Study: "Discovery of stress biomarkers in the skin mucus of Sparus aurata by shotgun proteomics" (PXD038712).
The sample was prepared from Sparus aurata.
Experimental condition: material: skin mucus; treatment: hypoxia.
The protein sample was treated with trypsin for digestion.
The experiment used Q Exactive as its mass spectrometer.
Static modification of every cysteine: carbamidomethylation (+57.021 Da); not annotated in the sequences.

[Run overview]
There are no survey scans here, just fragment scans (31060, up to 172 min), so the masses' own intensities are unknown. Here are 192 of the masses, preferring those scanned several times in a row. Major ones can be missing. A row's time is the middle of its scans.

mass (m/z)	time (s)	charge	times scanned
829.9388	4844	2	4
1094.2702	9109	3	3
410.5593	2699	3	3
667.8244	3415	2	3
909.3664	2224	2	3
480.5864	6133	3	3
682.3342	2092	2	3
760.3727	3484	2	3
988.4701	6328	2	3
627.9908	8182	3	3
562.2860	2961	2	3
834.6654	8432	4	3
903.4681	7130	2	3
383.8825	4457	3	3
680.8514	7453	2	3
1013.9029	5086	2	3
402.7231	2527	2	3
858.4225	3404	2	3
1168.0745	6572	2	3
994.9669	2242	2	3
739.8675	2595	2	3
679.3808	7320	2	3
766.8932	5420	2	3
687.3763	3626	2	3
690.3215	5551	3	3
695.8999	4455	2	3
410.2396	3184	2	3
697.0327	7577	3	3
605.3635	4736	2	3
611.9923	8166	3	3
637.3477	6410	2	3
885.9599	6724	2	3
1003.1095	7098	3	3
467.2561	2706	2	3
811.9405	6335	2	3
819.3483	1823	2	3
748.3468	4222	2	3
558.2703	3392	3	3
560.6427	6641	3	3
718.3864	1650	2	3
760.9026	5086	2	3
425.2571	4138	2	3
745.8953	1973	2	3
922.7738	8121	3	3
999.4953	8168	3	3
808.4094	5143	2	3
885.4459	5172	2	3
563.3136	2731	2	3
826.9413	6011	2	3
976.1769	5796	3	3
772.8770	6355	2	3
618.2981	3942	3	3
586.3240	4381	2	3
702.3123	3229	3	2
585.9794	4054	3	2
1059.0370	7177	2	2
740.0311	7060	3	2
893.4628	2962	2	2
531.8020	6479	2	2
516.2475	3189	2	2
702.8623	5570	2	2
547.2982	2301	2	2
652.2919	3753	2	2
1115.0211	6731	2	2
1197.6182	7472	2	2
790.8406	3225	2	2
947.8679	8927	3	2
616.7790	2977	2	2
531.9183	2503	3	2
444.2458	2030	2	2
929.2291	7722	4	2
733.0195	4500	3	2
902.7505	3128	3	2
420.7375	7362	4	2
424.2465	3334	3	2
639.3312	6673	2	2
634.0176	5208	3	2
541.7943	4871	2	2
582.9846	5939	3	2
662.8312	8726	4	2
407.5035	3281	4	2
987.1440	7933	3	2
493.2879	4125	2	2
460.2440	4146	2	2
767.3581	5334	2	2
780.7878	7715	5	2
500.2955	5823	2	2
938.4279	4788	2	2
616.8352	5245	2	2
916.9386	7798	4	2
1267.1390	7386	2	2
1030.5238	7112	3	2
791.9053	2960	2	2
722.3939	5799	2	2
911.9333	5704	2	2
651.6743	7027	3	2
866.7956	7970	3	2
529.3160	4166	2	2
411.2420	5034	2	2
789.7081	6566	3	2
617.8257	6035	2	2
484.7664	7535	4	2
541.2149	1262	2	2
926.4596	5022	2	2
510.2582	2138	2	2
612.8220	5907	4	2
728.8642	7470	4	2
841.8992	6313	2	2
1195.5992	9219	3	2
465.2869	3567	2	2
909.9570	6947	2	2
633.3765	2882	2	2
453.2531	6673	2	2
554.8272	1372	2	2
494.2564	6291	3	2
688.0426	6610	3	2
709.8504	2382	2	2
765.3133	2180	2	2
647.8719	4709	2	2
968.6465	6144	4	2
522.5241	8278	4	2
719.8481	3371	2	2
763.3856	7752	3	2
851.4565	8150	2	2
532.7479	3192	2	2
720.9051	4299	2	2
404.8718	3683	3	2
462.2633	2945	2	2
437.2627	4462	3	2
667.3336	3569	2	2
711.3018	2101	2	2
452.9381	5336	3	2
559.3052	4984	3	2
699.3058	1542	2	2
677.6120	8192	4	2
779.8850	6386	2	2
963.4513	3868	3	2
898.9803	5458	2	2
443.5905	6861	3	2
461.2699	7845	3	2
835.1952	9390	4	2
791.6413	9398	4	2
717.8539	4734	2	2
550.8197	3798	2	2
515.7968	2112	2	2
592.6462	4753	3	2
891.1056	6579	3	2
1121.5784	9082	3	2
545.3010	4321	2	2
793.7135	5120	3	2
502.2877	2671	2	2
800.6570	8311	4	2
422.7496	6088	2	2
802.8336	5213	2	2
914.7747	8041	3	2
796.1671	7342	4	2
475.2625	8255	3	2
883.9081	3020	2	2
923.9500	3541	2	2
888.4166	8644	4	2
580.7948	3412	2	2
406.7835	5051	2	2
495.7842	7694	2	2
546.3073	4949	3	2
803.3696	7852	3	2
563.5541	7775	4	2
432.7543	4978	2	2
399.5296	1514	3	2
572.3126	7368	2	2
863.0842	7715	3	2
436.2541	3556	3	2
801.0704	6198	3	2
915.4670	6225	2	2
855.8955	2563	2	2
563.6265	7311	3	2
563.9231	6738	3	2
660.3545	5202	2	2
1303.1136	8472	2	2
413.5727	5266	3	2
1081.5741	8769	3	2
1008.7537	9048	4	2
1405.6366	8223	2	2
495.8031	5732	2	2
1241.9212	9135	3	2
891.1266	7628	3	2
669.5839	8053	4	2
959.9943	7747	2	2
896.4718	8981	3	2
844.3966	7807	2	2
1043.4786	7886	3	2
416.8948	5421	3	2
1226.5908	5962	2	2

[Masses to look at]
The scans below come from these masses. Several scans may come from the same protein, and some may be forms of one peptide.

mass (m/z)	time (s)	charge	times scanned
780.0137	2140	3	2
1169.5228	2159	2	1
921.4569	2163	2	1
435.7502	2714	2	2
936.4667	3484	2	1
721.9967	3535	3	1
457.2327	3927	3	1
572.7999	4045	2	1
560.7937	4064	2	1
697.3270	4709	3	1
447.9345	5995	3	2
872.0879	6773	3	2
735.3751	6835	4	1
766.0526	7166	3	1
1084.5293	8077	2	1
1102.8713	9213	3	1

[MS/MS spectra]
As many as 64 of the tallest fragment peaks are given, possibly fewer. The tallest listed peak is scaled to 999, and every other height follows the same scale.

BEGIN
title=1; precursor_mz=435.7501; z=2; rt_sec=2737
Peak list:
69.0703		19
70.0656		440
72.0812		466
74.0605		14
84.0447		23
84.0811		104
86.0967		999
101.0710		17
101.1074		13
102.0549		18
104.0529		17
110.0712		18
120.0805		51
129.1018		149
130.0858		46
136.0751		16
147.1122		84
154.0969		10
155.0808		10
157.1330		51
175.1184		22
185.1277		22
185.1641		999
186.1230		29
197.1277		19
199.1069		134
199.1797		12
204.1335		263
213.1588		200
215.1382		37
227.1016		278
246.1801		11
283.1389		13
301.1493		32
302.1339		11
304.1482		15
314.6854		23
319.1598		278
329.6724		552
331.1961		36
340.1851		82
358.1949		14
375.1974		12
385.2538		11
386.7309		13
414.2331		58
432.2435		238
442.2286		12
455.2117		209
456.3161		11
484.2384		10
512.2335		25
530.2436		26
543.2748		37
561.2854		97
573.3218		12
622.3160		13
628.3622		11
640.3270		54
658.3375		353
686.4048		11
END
Identified fragments: {"147.1122": "y1 +K", "246.1801": "y2 +V", "561.2854": "y5 +DEA", "129.1018": "y1-H2O", "130.0858": "y1-NH3", "543.2748": "y5-H2O", "512.2335": "internal-PVDEA", "70.0656": "Imm-P", "72.0812": "Imm-V", "84.0447": "Imm-E-H2O", "84.0811": "Imm-K-NH3", "86.0967": "Imm-L/I", "101.1074": "Imm-K", "102.0549": "Imm-E"}
Top candidate: IPVDEAVK (very low) or LPEVDLGK (very low) or LPEVLDGK (very low)

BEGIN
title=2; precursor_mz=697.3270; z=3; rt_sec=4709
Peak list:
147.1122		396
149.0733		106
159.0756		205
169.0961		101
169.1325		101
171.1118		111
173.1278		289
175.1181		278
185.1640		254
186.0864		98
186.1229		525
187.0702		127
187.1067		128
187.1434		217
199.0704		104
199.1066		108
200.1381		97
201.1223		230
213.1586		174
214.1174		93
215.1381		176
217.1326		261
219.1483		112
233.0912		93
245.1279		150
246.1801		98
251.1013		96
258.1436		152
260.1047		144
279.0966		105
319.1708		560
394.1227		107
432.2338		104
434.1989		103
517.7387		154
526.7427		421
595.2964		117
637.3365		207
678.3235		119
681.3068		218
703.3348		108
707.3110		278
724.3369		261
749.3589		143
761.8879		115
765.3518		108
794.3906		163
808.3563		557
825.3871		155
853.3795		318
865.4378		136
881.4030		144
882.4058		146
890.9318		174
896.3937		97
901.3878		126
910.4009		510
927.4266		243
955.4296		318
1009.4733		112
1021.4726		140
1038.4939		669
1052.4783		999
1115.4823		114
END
Identified fragments: {"175.1181": "y1 +R", "319.1708": "y3 +GS", "434.1989": "y4 +D", "707.3110": "y6 +CL", "808.3563": "y7 +T", "955.4296": "y8 +F", "1052.4783": "y9 +P", "526.7427": "y9++", "432.2338": "b3 +RQF", "595.2964": "b4 +Y", "724.3369": "b5 +E", "853.3795": "b6 +E", "910.4009": "b7 +G", "1038.4939": "b8 +K", "517.7387": "y9-H2O++", "1021.4726": "b8-NH3", "825.3871": "a6", "882.4058": "a7", "159.0756": "internal-EG-CO", "186.1229": "internal-GK", "187.0702": "internal-EG", "217.1326": "internal-PF-CO", "245.1279": "internal-PF"}
Top candidate: RQFYEEGKPFTCLDGSR (very high)
Apparently also in the isolation window: QAHLCALAANCDEPMYVK, 3+, precursor 697.65. Ions: y1 147.1122, y2 246.1801, y5 637.3365, b6 681.3068, b7 794.3906, y7 881.4030

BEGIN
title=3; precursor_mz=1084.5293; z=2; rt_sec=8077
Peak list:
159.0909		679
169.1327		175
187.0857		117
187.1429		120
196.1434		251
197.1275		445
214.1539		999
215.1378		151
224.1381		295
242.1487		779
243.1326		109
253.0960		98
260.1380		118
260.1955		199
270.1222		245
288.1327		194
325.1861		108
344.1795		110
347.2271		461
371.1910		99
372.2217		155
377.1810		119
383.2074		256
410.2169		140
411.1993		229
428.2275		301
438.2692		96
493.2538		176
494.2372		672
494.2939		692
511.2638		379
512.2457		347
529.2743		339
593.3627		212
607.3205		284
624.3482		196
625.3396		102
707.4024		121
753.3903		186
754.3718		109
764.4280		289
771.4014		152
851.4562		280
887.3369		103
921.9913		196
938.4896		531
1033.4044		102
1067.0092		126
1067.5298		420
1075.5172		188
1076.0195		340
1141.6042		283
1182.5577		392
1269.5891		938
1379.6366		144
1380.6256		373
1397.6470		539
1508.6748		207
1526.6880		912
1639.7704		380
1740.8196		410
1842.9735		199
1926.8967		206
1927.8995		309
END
Identified fragments: {"260.1955": "y2 +LK", "347.2271": "y3 +S", "494.2939": "y4 +F", "593.3627": "y5 +V", "707.4024": "y6 +N", "764.4280": "y7 +G", "851.4562": "y8 +S", "938.4896": "y9 +S", "1067.5298": "y10 +E", "1182.5577": "y11 +D", "1269.5891": "y12 +S", "1397.6470": "y13 +Q", "1526.6880": "y14 +E", "1639.7704": "y15 +L", "1740.8196": "y16 +T", "1926.8967": "y17 +W", "242.1487": "b2 +QI", "428.2275": "b3 +W", "529.2743": "b4 +T", "771.4014": "b6 +LE", "1379.6366": "y13-H2O", "1380.6256": "y13-NH3", "1508.6748": "y14-H2O", "224.1381": "b2-H2O", "410.2169": "b3-H2O", "411.1993": "b3-NH3", "511.2638": "b4-H2O", "512.2457": "b4-NH3", "624.3482": "b5-H2O", "753.3903": "b6-H2O", "754.3718": "b6-NH3", "214.1539": "a2", "1075.5172": "precursor-H2O++", "1076.0195": "precursor-NH3++", "187.1429": "internal-TL-CO", "197.1275": "internal-TL-H2O", "215.1378": "internal-TL", "243.1326": "internal-LE", "260.1380": "internal-WT-CO", "270.1222": "internal-WT-H2O", "288.1327": "internal-WT", "344.1795": "internal-TLE", "371.1910": "internal-LEQ", "159.0909": "Imm-W", "1927.8995": "y17 isotope"}
Top candidate: QIWTLEQSDESSGNVFSLK (very high)

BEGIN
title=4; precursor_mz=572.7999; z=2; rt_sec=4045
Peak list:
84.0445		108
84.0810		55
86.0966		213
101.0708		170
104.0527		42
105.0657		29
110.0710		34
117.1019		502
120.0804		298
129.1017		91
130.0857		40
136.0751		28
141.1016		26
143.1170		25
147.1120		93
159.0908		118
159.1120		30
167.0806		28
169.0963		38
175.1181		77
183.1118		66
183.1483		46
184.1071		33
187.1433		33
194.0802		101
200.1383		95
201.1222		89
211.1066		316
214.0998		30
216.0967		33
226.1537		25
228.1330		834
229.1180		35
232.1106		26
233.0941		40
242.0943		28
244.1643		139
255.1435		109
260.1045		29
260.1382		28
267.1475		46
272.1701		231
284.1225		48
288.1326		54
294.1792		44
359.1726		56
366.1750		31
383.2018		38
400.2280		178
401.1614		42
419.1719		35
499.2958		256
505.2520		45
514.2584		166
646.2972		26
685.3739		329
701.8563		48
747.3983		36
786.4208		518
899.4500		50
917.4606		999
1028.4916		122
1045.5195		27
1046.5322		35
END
Identified fragments: {"175.1181": "y1 +R", "272.1701": "y2 +P", "400.2280": "y3 +Q", "499.2958": "y4 +V", "685.3739": "y5 +W", "786.4208": "y6 +T", "917.4606": "y7 +M", "1045.5195": "y8 +Q", "228.1330": "b2 +VQ", "359.1726": "b3 +M", "646.2972": "b5 +TW", "255.1435": "y2-NH3", "383.2018": "y3-NH3", "899.4500": "y7-H2O", "1028.4916": "y8-NH3", "514.2584": "y8-H2O++", "211.1066": "b2-NH3", "200.1383": "a2", "232.1106": "internal-QM-CO", "233.0941": "internal-MT", "260.1045": "internal-QM", "260.1382": "internal-TW-CO", "288.1326": "internal-TW", "401.1614": "internal-MTW-H2O", "419.1719": "internal-MTW", "84.0445": "Imm-Q-NH3", "101.0708": "Imm-Q", "104.0527": "Imm-M", "159.0908": "Imm-W", "1046.5322": "y8 isotope"}
Top candidate: VQMTWVQPR (very high)

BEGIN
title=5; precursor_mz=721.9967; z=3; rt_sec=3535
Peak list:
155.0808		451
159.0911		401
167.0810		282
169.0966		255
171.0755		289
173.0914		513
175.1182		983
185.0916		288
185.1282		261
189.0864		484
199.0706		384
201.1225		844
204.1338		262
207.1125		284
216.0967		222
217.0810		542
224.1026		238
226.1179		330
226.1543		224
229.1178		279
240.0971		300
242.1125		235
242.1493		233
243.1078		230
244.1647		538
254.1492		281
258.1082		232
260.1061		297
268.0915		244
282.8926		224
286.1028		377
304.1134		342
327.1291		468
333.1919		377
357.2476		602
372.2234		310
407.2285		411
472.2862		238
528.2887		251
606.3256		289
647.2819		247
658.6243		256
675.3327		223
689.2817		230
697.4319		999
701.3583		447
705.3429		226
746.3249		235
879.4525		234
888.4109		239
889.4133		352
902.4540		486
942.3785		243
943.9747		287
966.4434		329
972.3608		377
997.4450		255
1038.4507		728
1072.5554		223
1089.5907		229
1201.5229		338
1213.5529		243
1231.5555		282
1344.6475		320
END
Identified fragments: {"333.1919": "y2 +WK", "1231.5555": "y10", "1344.6475": "y11 +L", "888.4109": "y15++", "173.0914": "b2 +AT", "1213.5529": "y10-H2O", "1038.4507": "y18-NH3++", "155.0808": "b2-H2O", "242.1125": "b3-H2O", "159.0911": "Imm-W"}
Top candidate: ATSESSEQLEDEHTSSLWK (high)

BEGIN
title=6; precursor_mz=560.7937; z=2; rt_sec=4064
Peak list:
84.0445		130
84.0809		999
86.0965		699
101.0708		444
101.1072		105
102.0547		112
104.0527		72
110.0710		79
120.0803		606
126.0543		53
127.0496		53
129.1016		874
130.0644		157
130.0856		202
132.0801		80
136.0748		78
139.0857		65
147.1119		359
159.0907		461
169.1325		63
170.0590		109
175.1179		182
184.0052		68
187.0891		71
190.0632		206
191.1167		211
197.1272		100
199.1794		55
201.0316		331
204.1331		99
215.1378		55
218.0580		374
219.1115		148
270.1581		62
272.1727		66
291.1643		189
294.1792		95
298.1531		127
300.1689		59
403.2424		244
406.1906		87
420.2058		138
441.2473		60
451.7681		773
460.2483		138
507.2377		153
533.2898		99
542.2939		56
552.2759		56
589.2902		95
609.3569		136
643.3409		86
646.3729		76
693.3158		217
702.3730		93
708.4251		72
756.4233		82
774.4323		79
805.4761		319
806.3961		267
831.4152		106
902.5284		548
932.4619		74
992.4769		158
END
Identified fragments: {"147.1119": "y1 +K", "291.1643": "y3 +GS", "406.1906": "y4 +D", "507.2377": "y5 +T", "693.3158": "y6 +W", "806.3961": "y7 +L", "992.4769": "y8 +W", "129.1016": "y1-H2O", "130.0856": "y1-NH3", "298.1531": "b2-NH3", "101.1072": "a1", "552.2759": "precursor-NH3++", "84.0809": "Imm-K-NH3", "86.0965": "Imm-L/I", "159.0907": "Imm-W"}
Top candidate: KWLWTDGSK (very high)

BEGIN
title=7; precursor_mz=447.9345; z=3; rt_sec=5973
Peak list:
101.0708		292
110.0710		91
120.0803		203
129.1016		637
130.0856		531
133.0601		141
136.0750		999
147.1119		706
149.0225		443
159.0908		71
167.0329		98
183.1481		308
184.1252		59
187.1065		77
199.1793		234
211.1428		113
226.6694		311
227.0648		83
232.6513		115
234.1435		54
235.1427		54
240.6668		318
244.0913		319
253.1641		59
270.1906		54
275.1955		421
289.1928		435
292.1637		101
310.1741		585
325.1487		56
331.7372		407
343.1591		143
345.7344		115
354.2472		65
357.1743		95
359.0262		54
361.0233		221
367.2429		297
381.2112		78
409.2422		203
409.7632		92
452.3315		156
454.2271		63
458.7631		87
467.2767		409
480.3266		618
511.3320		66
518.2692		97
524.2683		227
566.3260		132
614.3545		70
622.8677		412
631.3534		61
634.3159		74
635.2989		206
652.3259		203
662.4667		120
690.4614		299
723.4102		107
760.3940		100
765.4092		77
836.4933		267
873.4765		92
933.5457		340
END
Identified fragments: no assignments
Top candidate: none found

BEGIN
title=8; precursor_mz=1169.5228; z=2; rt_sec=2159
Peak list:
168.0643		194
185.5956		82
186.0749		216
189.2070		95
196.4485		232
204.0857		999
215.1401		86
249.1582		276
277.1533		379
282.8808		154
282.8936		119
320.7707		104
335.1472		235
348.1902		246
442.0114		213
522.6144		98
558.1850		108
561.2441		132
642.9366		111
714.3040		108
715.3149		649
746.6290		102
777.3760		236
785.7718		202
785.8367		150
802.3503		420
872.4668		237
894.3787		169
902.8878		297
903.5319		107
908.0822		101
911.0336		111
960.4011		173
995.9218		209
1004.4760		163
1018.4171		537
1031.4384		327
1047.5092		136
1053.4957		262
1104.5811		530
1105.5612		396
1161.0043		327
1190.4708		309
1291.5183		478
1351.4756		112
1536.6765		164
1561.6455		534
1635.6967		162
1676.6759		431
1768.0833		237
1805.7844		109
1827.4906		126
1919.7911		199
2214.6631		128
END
Identified fragments: {"335.1472": "y2 +CR", "561.2441": "y4 +PE", "715.3149": "y6 +PG", "802.3503": "y7 +S", "1018.4171": "y9 +SE", "1190.4708": "y11 +GD", "1291.5183": "y12 +T", "1561.6455": "y15 +GNV", "1676.6759": "y16 +D", "902.8878": "y17++ +K", "1919.7911": "y18 +D", "960.4011": "y18++", "995.9218": "y19++ +A", "1031.4384": "y20++ +A", "277.1533": "b2 +YI", "348.1902": "b3 +A", "777.3760": "b7", "1047.5092": "b10 +GNV", "1536.6765": "b15", "894.3787": "y17-NH3++", "249.1582": "a2", "1161.0043": "precursor-NH3++"}
Top candidate: YIAADKDGNVTGDSESPGPECR (high)

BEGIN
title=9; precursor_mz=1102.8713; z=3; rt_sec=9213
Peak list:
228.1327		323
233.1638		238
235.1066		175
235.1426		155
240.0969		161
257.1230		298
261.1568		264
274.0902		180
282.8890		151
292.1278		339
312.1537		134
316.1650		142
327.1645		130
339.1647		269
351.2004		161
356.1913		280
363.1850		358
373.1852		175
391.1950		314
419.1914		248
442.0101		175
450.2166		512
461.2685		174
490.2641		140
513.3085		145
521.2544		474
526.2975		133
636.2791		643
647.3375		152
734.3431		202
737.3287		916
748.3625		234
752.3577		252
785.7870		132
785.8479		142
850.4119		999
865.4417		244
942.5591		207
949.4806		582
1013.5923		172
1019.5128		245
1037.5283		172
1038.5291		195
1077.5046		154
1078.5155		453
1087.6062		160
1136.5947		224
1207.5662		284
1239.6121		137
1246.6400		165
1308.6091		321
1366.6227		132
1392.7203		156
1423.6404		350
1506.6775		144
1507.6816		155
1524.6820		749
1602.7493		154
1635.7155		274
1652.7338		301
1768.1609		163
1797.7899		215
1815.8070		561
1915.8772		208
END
Identified fragments: {"363.1850": "y3 +SEK", "450.2166": "y4 +S", "521.2544": "y5 +A", "636.2791": "y6 +D", "737.3287": "y7 +T", "850.4119": "y8 +L", "949.4806": "y9 +V", "1078.5155": "y10 +E", "1207.5662": "y11 +E", "1308.6091": "y12 +T", "1423.6404": "y13 +D", "1524.6820": "y14 +T", "1652.7338": "y15 +Q", "1815.8070": "y16 +Y", "391.1950": "b4", "490.2641": "b5 +V", "752.3577": "b7 +DF", "865.4417": "b8 +L", "1037.5283": "b10 +TA", "1136.5947": "b11 +V", "1392.7203": "b13 +QQ", "1506.6775": "y14-H2O", "1635.7155": "y15-NH3", "1797.7899": "y16-H2O", "316.1650": "b3-H2O", "373.1852": "b4-H2O", "734.3431": "b7-H2O", "1019.5128": "b10-H2O", "1246.6400": "b12-H2O", "228.1327": "internal-VQ", "233.1638": "internal-FL-CO", "235.1066": "internal-SF", "257.1230": "internal-QQ", "261.1568": "internal-FL", "292.1278": "internal-YQ", "356.1913": "internal-VQQ", "419.1914": "internal-FGVD", "1038.5291": "b10 isotope", "1507.6816": "y14-H2O isotope"}
Top candidate: VSFGVDFLTAVQQVYQTDTEEVLTDASSEK (very high)

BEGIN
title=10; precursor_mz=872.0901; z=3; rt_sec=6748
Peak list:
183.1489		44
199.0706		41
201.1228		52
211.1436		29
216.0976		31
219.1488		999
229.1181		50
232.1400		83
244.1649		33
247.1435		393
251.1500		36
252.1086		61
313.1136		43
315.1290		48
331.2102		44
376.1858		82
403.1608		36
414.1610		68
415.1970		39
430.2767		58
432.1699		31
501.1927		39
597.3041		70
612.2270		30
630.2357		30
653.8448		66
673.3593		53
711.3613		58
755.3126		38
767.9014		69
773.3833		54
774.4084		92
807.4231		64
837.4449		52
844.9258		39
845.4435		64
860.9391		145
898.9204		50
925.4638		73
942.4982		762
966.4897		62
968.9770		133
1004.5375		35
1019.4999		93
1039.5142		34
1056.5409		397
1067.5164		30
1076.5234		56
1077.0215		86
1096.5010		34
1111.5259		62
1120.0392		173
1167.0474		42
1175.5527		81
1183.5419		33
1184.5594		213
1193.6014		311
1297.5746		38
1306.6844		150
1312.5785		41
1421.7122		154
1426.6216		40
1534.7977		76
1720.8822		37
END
Identified fragments: {"232.1400": "y2 +GR", "331.2102": "y3 +V", "430.2767": "y4 +V", "673.3593": "y6 +NE", "774.4084": "y7 +T", "845.4435": "y8 +A", "942.4982": "y9 +P", "1056.5409": "y10 +N", "1193.6014": "y11 +H", "597.3041": "y11++", "1306.6844": "y12 +I", "653.8448": "y12++", "1421.7122": "y13 +D", "711.3613": "y13++", "1534.7977": "y14 +L", "767.9014": "y14++", "1720.8822": "y15 +W", "860.9391": "y15++", "925.4638": "y16++ +E", "968.9770": "y17++ +S", "1019.4999": "y18++ +T", "1076.5234": "y19++ +N", "1120.0392": "y20++ +S", "1184.5594": "y21++ +E", "247.1435": "b2 +FV", "376.1858": "b3 +E", "1039.5142": "y10-NH3", "1067.5164": "y19-H2O++", "1111.5259": "y20-NH3++", "1183.5419": "b21-NH3++", "219.1488": "a2", "201.1228": "internal-VE-CO", "216.0976": "internal-NT", "229.1181": "internal-VE", "251.1500": "internal-IH", "252.1086": "internal-HN", "403.1608": "internal-SEW", "415.1970": "internal-WLD", "432.1699": "internal-ESNT", "1077.0215": "y19++ isotope"}
Top candidate: FVESNTSEWLDIHNPATNEVVGR (very high)

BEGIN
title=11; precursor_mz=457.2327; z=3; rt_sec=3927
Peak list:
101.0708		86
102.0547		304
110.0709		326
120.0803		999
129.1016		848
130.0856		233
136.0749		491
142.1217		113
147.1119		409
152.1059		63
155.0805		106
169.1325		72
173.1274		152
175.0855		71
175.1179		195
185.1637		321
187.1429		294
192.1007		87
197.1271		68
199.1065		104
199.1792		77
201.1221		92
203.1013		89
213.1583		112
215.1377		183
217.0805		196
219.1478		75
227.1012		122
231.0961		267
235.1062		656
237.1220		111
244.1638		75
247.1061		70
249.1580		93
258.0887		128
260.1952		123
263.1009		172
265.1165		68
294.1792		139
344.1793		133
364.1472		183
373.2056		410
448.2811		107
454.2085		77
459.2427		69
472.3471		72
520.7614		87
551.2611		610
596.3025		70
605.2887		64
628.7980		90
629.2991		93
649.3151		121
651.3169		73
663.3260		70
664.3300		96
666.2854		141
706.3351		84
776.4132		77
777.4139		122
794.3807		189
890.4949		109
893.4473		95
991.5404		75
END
Identified fragments: {"147.1119": "y1 +K", "294.1792": "y2 +F", "454.2085": "y3 +C", "551.2611": "y4 +P", "666.2854": "y5 +D", "794.3807": "y6 +K", "893.4473": "y7 +V", "520.7614": "y8++ +F", "628.7980": "y10++ +TD", "215.1377": "b2 +LT", "129.1016": "y1-H2O", "130.0856": "y1-NH3", "197.1271": "b2-H2O", "187.1429": "a2", "364.1472": "internal-TDF", "120.0803": "Imm-F", "629.2991": "y10++ isotope"}
Top candidate: LTDFVKDPCFK (very high)

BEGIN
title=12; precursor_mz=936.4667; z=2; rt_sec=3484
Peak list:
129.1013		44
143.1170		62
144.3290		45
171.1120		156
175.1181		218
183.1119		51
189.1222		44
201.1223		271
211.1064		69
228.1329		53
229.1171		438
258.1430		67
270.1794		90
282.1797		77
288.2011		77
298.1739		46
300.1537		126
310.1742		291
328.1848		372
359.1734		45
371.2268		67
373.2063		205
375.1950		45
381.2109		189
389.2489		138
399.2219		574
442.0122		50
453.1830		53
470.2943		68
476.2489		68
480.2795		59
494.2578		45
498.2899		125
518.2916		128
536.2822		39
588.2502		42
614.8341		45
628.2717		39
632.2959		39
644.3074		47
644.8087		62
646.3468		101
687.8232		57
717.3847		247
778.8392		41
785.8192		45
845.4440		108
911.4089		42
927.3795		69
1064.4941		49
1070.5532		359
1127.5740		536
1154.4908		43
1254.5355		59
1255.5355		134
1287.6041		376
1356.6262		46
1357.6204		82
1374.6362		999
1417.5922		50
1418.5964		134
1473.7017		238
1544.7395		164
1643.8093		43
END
Identified fragments: {"175.1181": "y1 +R", "288.2011": "y2 +I", "389.2489": "y3 +T", "518.2916": "y4 +E", "646.3468": "y5 +Q", "717.3847": "y6 +A", "845.4440": "y7 +Q", "1070.5532": "y9 +PQ", "1127.5740": "y10 +G", "1287.6041": "y11 +C", "644.3074": "y11++", "1374.6362": "y12 +S", "687.8232": "y12++", "1473.7017": "y13 +V", "1544.7395": "y14 +A", "1643.8093": "y15 +V", "229.1171": "b2 +EV", "328.1848": "b3 +V", "399.2219": "b4 +A", "498.2899": "b5 +V", "1356.6262": "y12-H2O", "1357.6204": "y12-NH3", "211.1064": "b2-H2O", "310.1742": "b3-H2O", "381.2109": "b4-H2O", "480.2795": "b5-H2O", "201.1223": "a2", "371.2268": "a4", "470.2943": "a5", "143.1170": "internal-VA-CO", "171.1120": "internal-VA", "258.1430": "internal-AVS", "270.1794": "internal-VVA", "644.8087": "y11++ isotope"}
Top candidate: EVVAVSCGPQQAQETIR (very high)

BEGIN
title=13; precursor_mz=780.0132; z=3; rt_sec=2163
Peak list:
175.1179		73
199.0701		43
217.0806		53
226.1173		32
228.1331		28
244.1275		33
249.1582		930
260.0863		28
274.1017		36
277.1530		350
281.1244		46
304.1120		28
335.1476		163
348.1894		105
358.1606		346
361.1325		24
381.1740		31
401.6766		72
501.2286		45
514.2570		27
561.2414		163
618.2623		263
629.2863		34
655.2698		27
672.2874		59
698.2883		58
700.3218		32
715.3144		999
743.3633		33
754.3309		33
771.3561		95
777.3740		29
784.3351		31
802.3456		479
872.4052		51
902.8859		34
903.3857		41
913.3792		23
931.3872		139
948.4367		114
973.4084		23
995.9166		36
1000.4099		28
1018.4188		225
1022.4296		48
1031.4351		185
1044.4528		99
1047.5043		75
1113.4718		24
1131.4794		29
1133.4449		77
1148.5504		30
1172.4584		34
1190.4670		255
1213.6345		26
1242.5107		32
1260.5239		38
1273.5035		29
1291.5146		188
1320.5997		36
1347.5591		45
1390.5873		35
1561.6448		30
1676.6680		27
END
Same neutral mass as scan 8, in a different charge state and at about the same time. The peaks in common include scan 8's y9, y11, y12, y15, y16, y17++, y19++ and y20++.
Identified fragments: {"175.1179": "y1 +R", "335.1476": "y2 +C", "561.2414": "y4 +PE", "281.1244": "y4++", "618.2623": "y5 +G", "715.3144": "y6 +P", "358.1606": "y6++", "802.3456": "y7 +S", "401.6766": "y7++", "931.3872": "y8 +E", "1018.4188": "y9 +S", "1133.4449": "y10 +D", "1190.4670": "y11 +G", "1291.5146": "y12 +T", "1390.5873": "y13 +V", "1561.6448": "y15 +GN", "1676.6680": "y16 +D", "902.8859": "y17++ +K", "995.9166": "y19++ +AD", "1031.4351": "y20++ +A", "277.1530": "b2 +YI", "348.1894": "b3 +A", "777.3740": "b7", "948.4367": "b9 +GN", "1047.5043": "b10 +V", "1148.5504": "b11 +T", "1320.5997": "b13 +GD", "698.2883": "y6-NH3", "784.3351": "y7-H2O", "913.3792": "y8-H2O", "1000.4099": "y9-H2O", "1172.4584": "y11-H2O", "1273.5035": "y12-H2O", "1022.4296": "y20-H2O++", "249.1582": "a2", "199.0701": "internal-SE-H2O", "217.0806": "internal-SE", "244.1275": "internal-DK", "260.0863": "internal-GDS", "274.1017": "internal-TGD", "304.1120": "internal-SES", "361.1325": "internal-TGDS", "381.1740": "internal-PGPE", "903.3857": "y17++ isotope"}
Top candidate: YIAADKDGNVTGDSESPGPECR (very high)

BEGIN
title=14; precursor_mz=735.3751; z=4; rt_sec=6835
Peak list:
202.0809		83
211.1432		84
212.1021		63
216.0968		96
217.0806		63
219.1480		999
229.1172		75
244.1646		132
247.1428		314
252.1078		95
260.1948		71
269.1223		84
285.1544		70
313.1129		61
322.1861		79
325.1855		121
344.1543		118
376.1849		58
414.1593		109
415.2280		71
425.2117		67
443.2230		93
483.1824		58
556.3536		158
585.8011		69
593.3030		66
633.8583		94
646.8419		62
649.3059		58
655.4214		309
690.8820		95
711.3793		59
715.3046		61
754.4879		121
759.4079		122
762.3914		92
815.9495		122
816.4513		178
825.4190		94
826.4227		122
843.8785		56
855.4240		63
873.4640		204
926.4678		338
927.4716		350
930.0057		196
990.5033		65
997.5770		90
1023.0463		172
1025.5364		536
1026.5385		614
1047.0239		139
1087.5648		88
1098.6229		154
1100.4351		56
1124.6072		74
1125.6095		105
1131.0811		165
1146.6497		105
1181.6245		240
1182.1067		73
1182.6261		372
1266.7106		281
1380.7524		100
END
Relative to scan 10, the neutral mass is about 324.22 Da heavier. Recurring here: that scan's b2 and b3. Moved by the same mass: scan 10's y2 to 556.3536 (y5 here), y3 to 655.4214 (y6 here), y4 to 754.4879 (y7 here), y6 to 997.5770 (y9 here), y7 to 1098.6229 (y10 here).
Identified fragments: {"244.1646": "y2 +PK", "556.3536": "y5 +GRV", "655.4214": "y6 +V", "219.1480": "y6+++", "754.4879": "y7 +V", "997.5770": "y9 +NE", "1098.6229": "y10 +T", "1266.7106": "y12 +PA", "633.8583": "y12++", "1380.7524": "y13 +N", "690.8820": "y13++", "759.4079": "y14++ +H", "815.9495": "y15++ +I", "873.4640": "y16++ +D", "930.0057": "y17++ +L", "1023.0463": "y18++ +W", "1087.5648": "y19++ +E", "1131.0811": "y20++ +S", "247.1428": "b2 +FV", "376.1849": "b3 +E", "202.0809": "internal-SN", "212.1021": "internal-NP", "216.0968": "internal-NT", "217.0806": "internal-ES", "229.1172": "internal-VE", "252.1078": "internal-HN", "816.4513": "y15++ isotope"}
Top candidate: FVESNTSEWLDIHNPATNEVVGRVPK (very high)

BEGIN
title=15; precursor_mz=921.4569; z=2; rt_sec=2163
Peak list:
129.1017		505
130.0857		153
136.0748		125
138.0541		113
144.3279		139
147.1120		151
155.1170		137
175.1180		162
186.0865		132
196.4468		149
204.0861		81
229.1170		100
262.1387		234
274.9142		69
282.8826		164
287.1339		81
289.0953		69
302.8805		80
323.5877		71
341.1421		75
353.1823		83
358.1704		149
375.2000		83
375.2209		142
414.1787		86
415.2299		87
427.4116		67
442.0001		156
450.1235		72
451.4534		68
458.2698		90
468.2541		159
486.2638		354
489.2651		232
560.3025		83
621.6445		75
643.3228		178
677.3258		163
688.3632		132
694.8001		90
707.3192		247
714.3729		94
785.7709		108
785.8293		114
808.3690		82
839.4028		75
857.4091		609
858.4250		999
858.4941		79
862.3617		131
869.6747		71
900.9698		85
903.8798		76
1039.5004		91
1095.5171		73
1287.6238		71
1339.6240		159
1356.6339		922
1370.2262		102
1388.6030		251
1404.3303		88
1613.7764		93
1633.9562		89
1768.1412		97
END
Identified fragments: no assignments
Top candidate: no peptide assigned

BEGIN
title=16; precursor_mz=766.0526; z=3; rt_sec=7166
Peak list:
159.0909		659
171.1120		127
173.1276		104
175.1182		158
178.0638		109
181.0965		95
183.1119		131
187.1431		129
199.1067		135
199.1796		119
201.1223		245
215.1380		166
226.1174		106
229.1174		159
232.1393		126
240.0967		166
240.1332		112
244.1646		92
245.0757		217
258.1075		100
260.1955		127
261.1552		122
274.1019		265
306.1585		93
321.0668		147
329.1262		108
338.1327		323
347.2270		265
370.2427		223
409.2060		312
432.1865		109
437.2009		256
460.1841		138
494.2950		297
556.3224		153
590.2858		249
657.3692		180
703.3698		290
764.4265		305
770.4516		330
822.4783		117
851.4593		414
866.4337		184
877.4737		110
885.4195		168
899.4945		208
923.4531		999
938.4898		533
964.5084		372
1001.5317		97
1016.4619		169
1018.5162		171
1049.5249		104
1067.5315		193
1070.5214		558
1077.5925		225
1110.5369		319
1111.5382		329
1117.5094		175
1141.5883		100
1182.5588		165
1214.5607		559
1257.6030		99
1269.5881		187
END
Relative to scan 3, the neutral mass is about 128.09 Da heavier. Recurring here: scan 3's y3, y4, y7, y8, y9, y10, y11 and y12. Moved by the same mass: scan 3's b2 to 370.2427 (b3 here), b3 to 556.3224 (b4 here), b4 to 657.3692 (b5 here), b6 to 899.4945 (b7 here).
Identified fragments: {"260.1955": "y2 +LK", "347.2270": "y3 +S", "494.2950": "y4 +F", "764.4265": "y7 +GNV", "851.4593": "y8 +S", "938.4898": "y9 +S", "1067.5315": "y10 +E", "1182.5588": "y11 +D", "1269.5881": "y12 +S", "370.2427": "b3 +KQI", "556.3224": "b4 +W", "657.3692": "b5 +T", "770.4516": "b6 +L", "899.4945": "b7 +E", "1049.5249": "y10-H2O", "240.1332": "b2-NH3", "159.0909": "Imm-W"}
Top candidate: KQIWTLEQSDESSGNVFSLK (very high)
Apparently also in the isolation window: SGEWFGYLTQEGR, 2+, precursor 765.35. Ions: y1 175.1182, y2 232.1393, b3 274.1019, b4 460.1841, y5 590.2858, y6 703.3698, y7 866.4337, y8 923.4531, y9 1070.5214

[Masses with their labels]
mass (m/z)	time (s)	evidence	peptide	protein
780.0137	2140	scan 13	YIAADKDGNVTGDSESPGPECR	FSCN1
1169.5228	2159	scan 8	YIAADKDGNVTGDSESPGPECR	FSCN1
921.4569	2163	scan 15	unknown	-
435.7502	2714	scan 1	IPVDEAVK (only a guess)	-
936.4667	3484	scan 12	EVVAVSCGPQQAQETIR	ETFB
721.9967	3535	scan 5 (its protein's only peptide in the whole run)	ATSESSEQLEDEHTSSLWK	GANC (rests on one peptide)
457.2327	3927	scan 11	LTDFVKDPCFK	PSMD13
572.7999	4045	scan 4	VQMTWVQPR	PSMD13
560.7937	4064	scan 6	KWLWTDGSK	Galactose-specific lectin nattectin-like (A0A671U4T8)
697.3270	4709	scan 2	RQFYEEGKPFTCLDGSR	PRKCSH
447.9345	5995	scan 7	unknown	-
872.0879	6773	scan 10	FVESNTSEWLDIHNPATNEVVGR	ALDH6A1
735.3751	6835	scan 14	FVESNTSEWLDIHNPATNEVVGRVPK	ALDH6A1
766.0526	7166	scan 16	KQIWTLEQSDESSGNVFSLK	FSCN1
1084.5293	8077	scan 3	QIWTLEQSDESSGNVFSLK	FSCN1
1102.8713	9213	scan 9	VSFGVDFLTAVQQVYQTDTEEVLTDASSEK	tbce

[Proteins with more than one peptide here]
- Scans 3, 8, 13 and 16: 3 peptides of Fascin (FSCN1, A0A671WDE7). These scans cover residues 47-66 and 72-93 of its 497 residues.
- Scans 4 and 11: 2 peptides of 26S proteasome non-ATPase regulatory subunit 13 (PSMD13, A0A671WLZ0). These scans cover residues 59-69 and 349-357 of its 394 residues.
- Scans 10 and 14: 2 peptides of Methylmalonate-semialdehyde/malonate-semialdehyde dehydrogenase [acylating], mitochondrial (ALDH6A1, A0A671YPH3). These scans cover residues 38-63 of its 525 residues.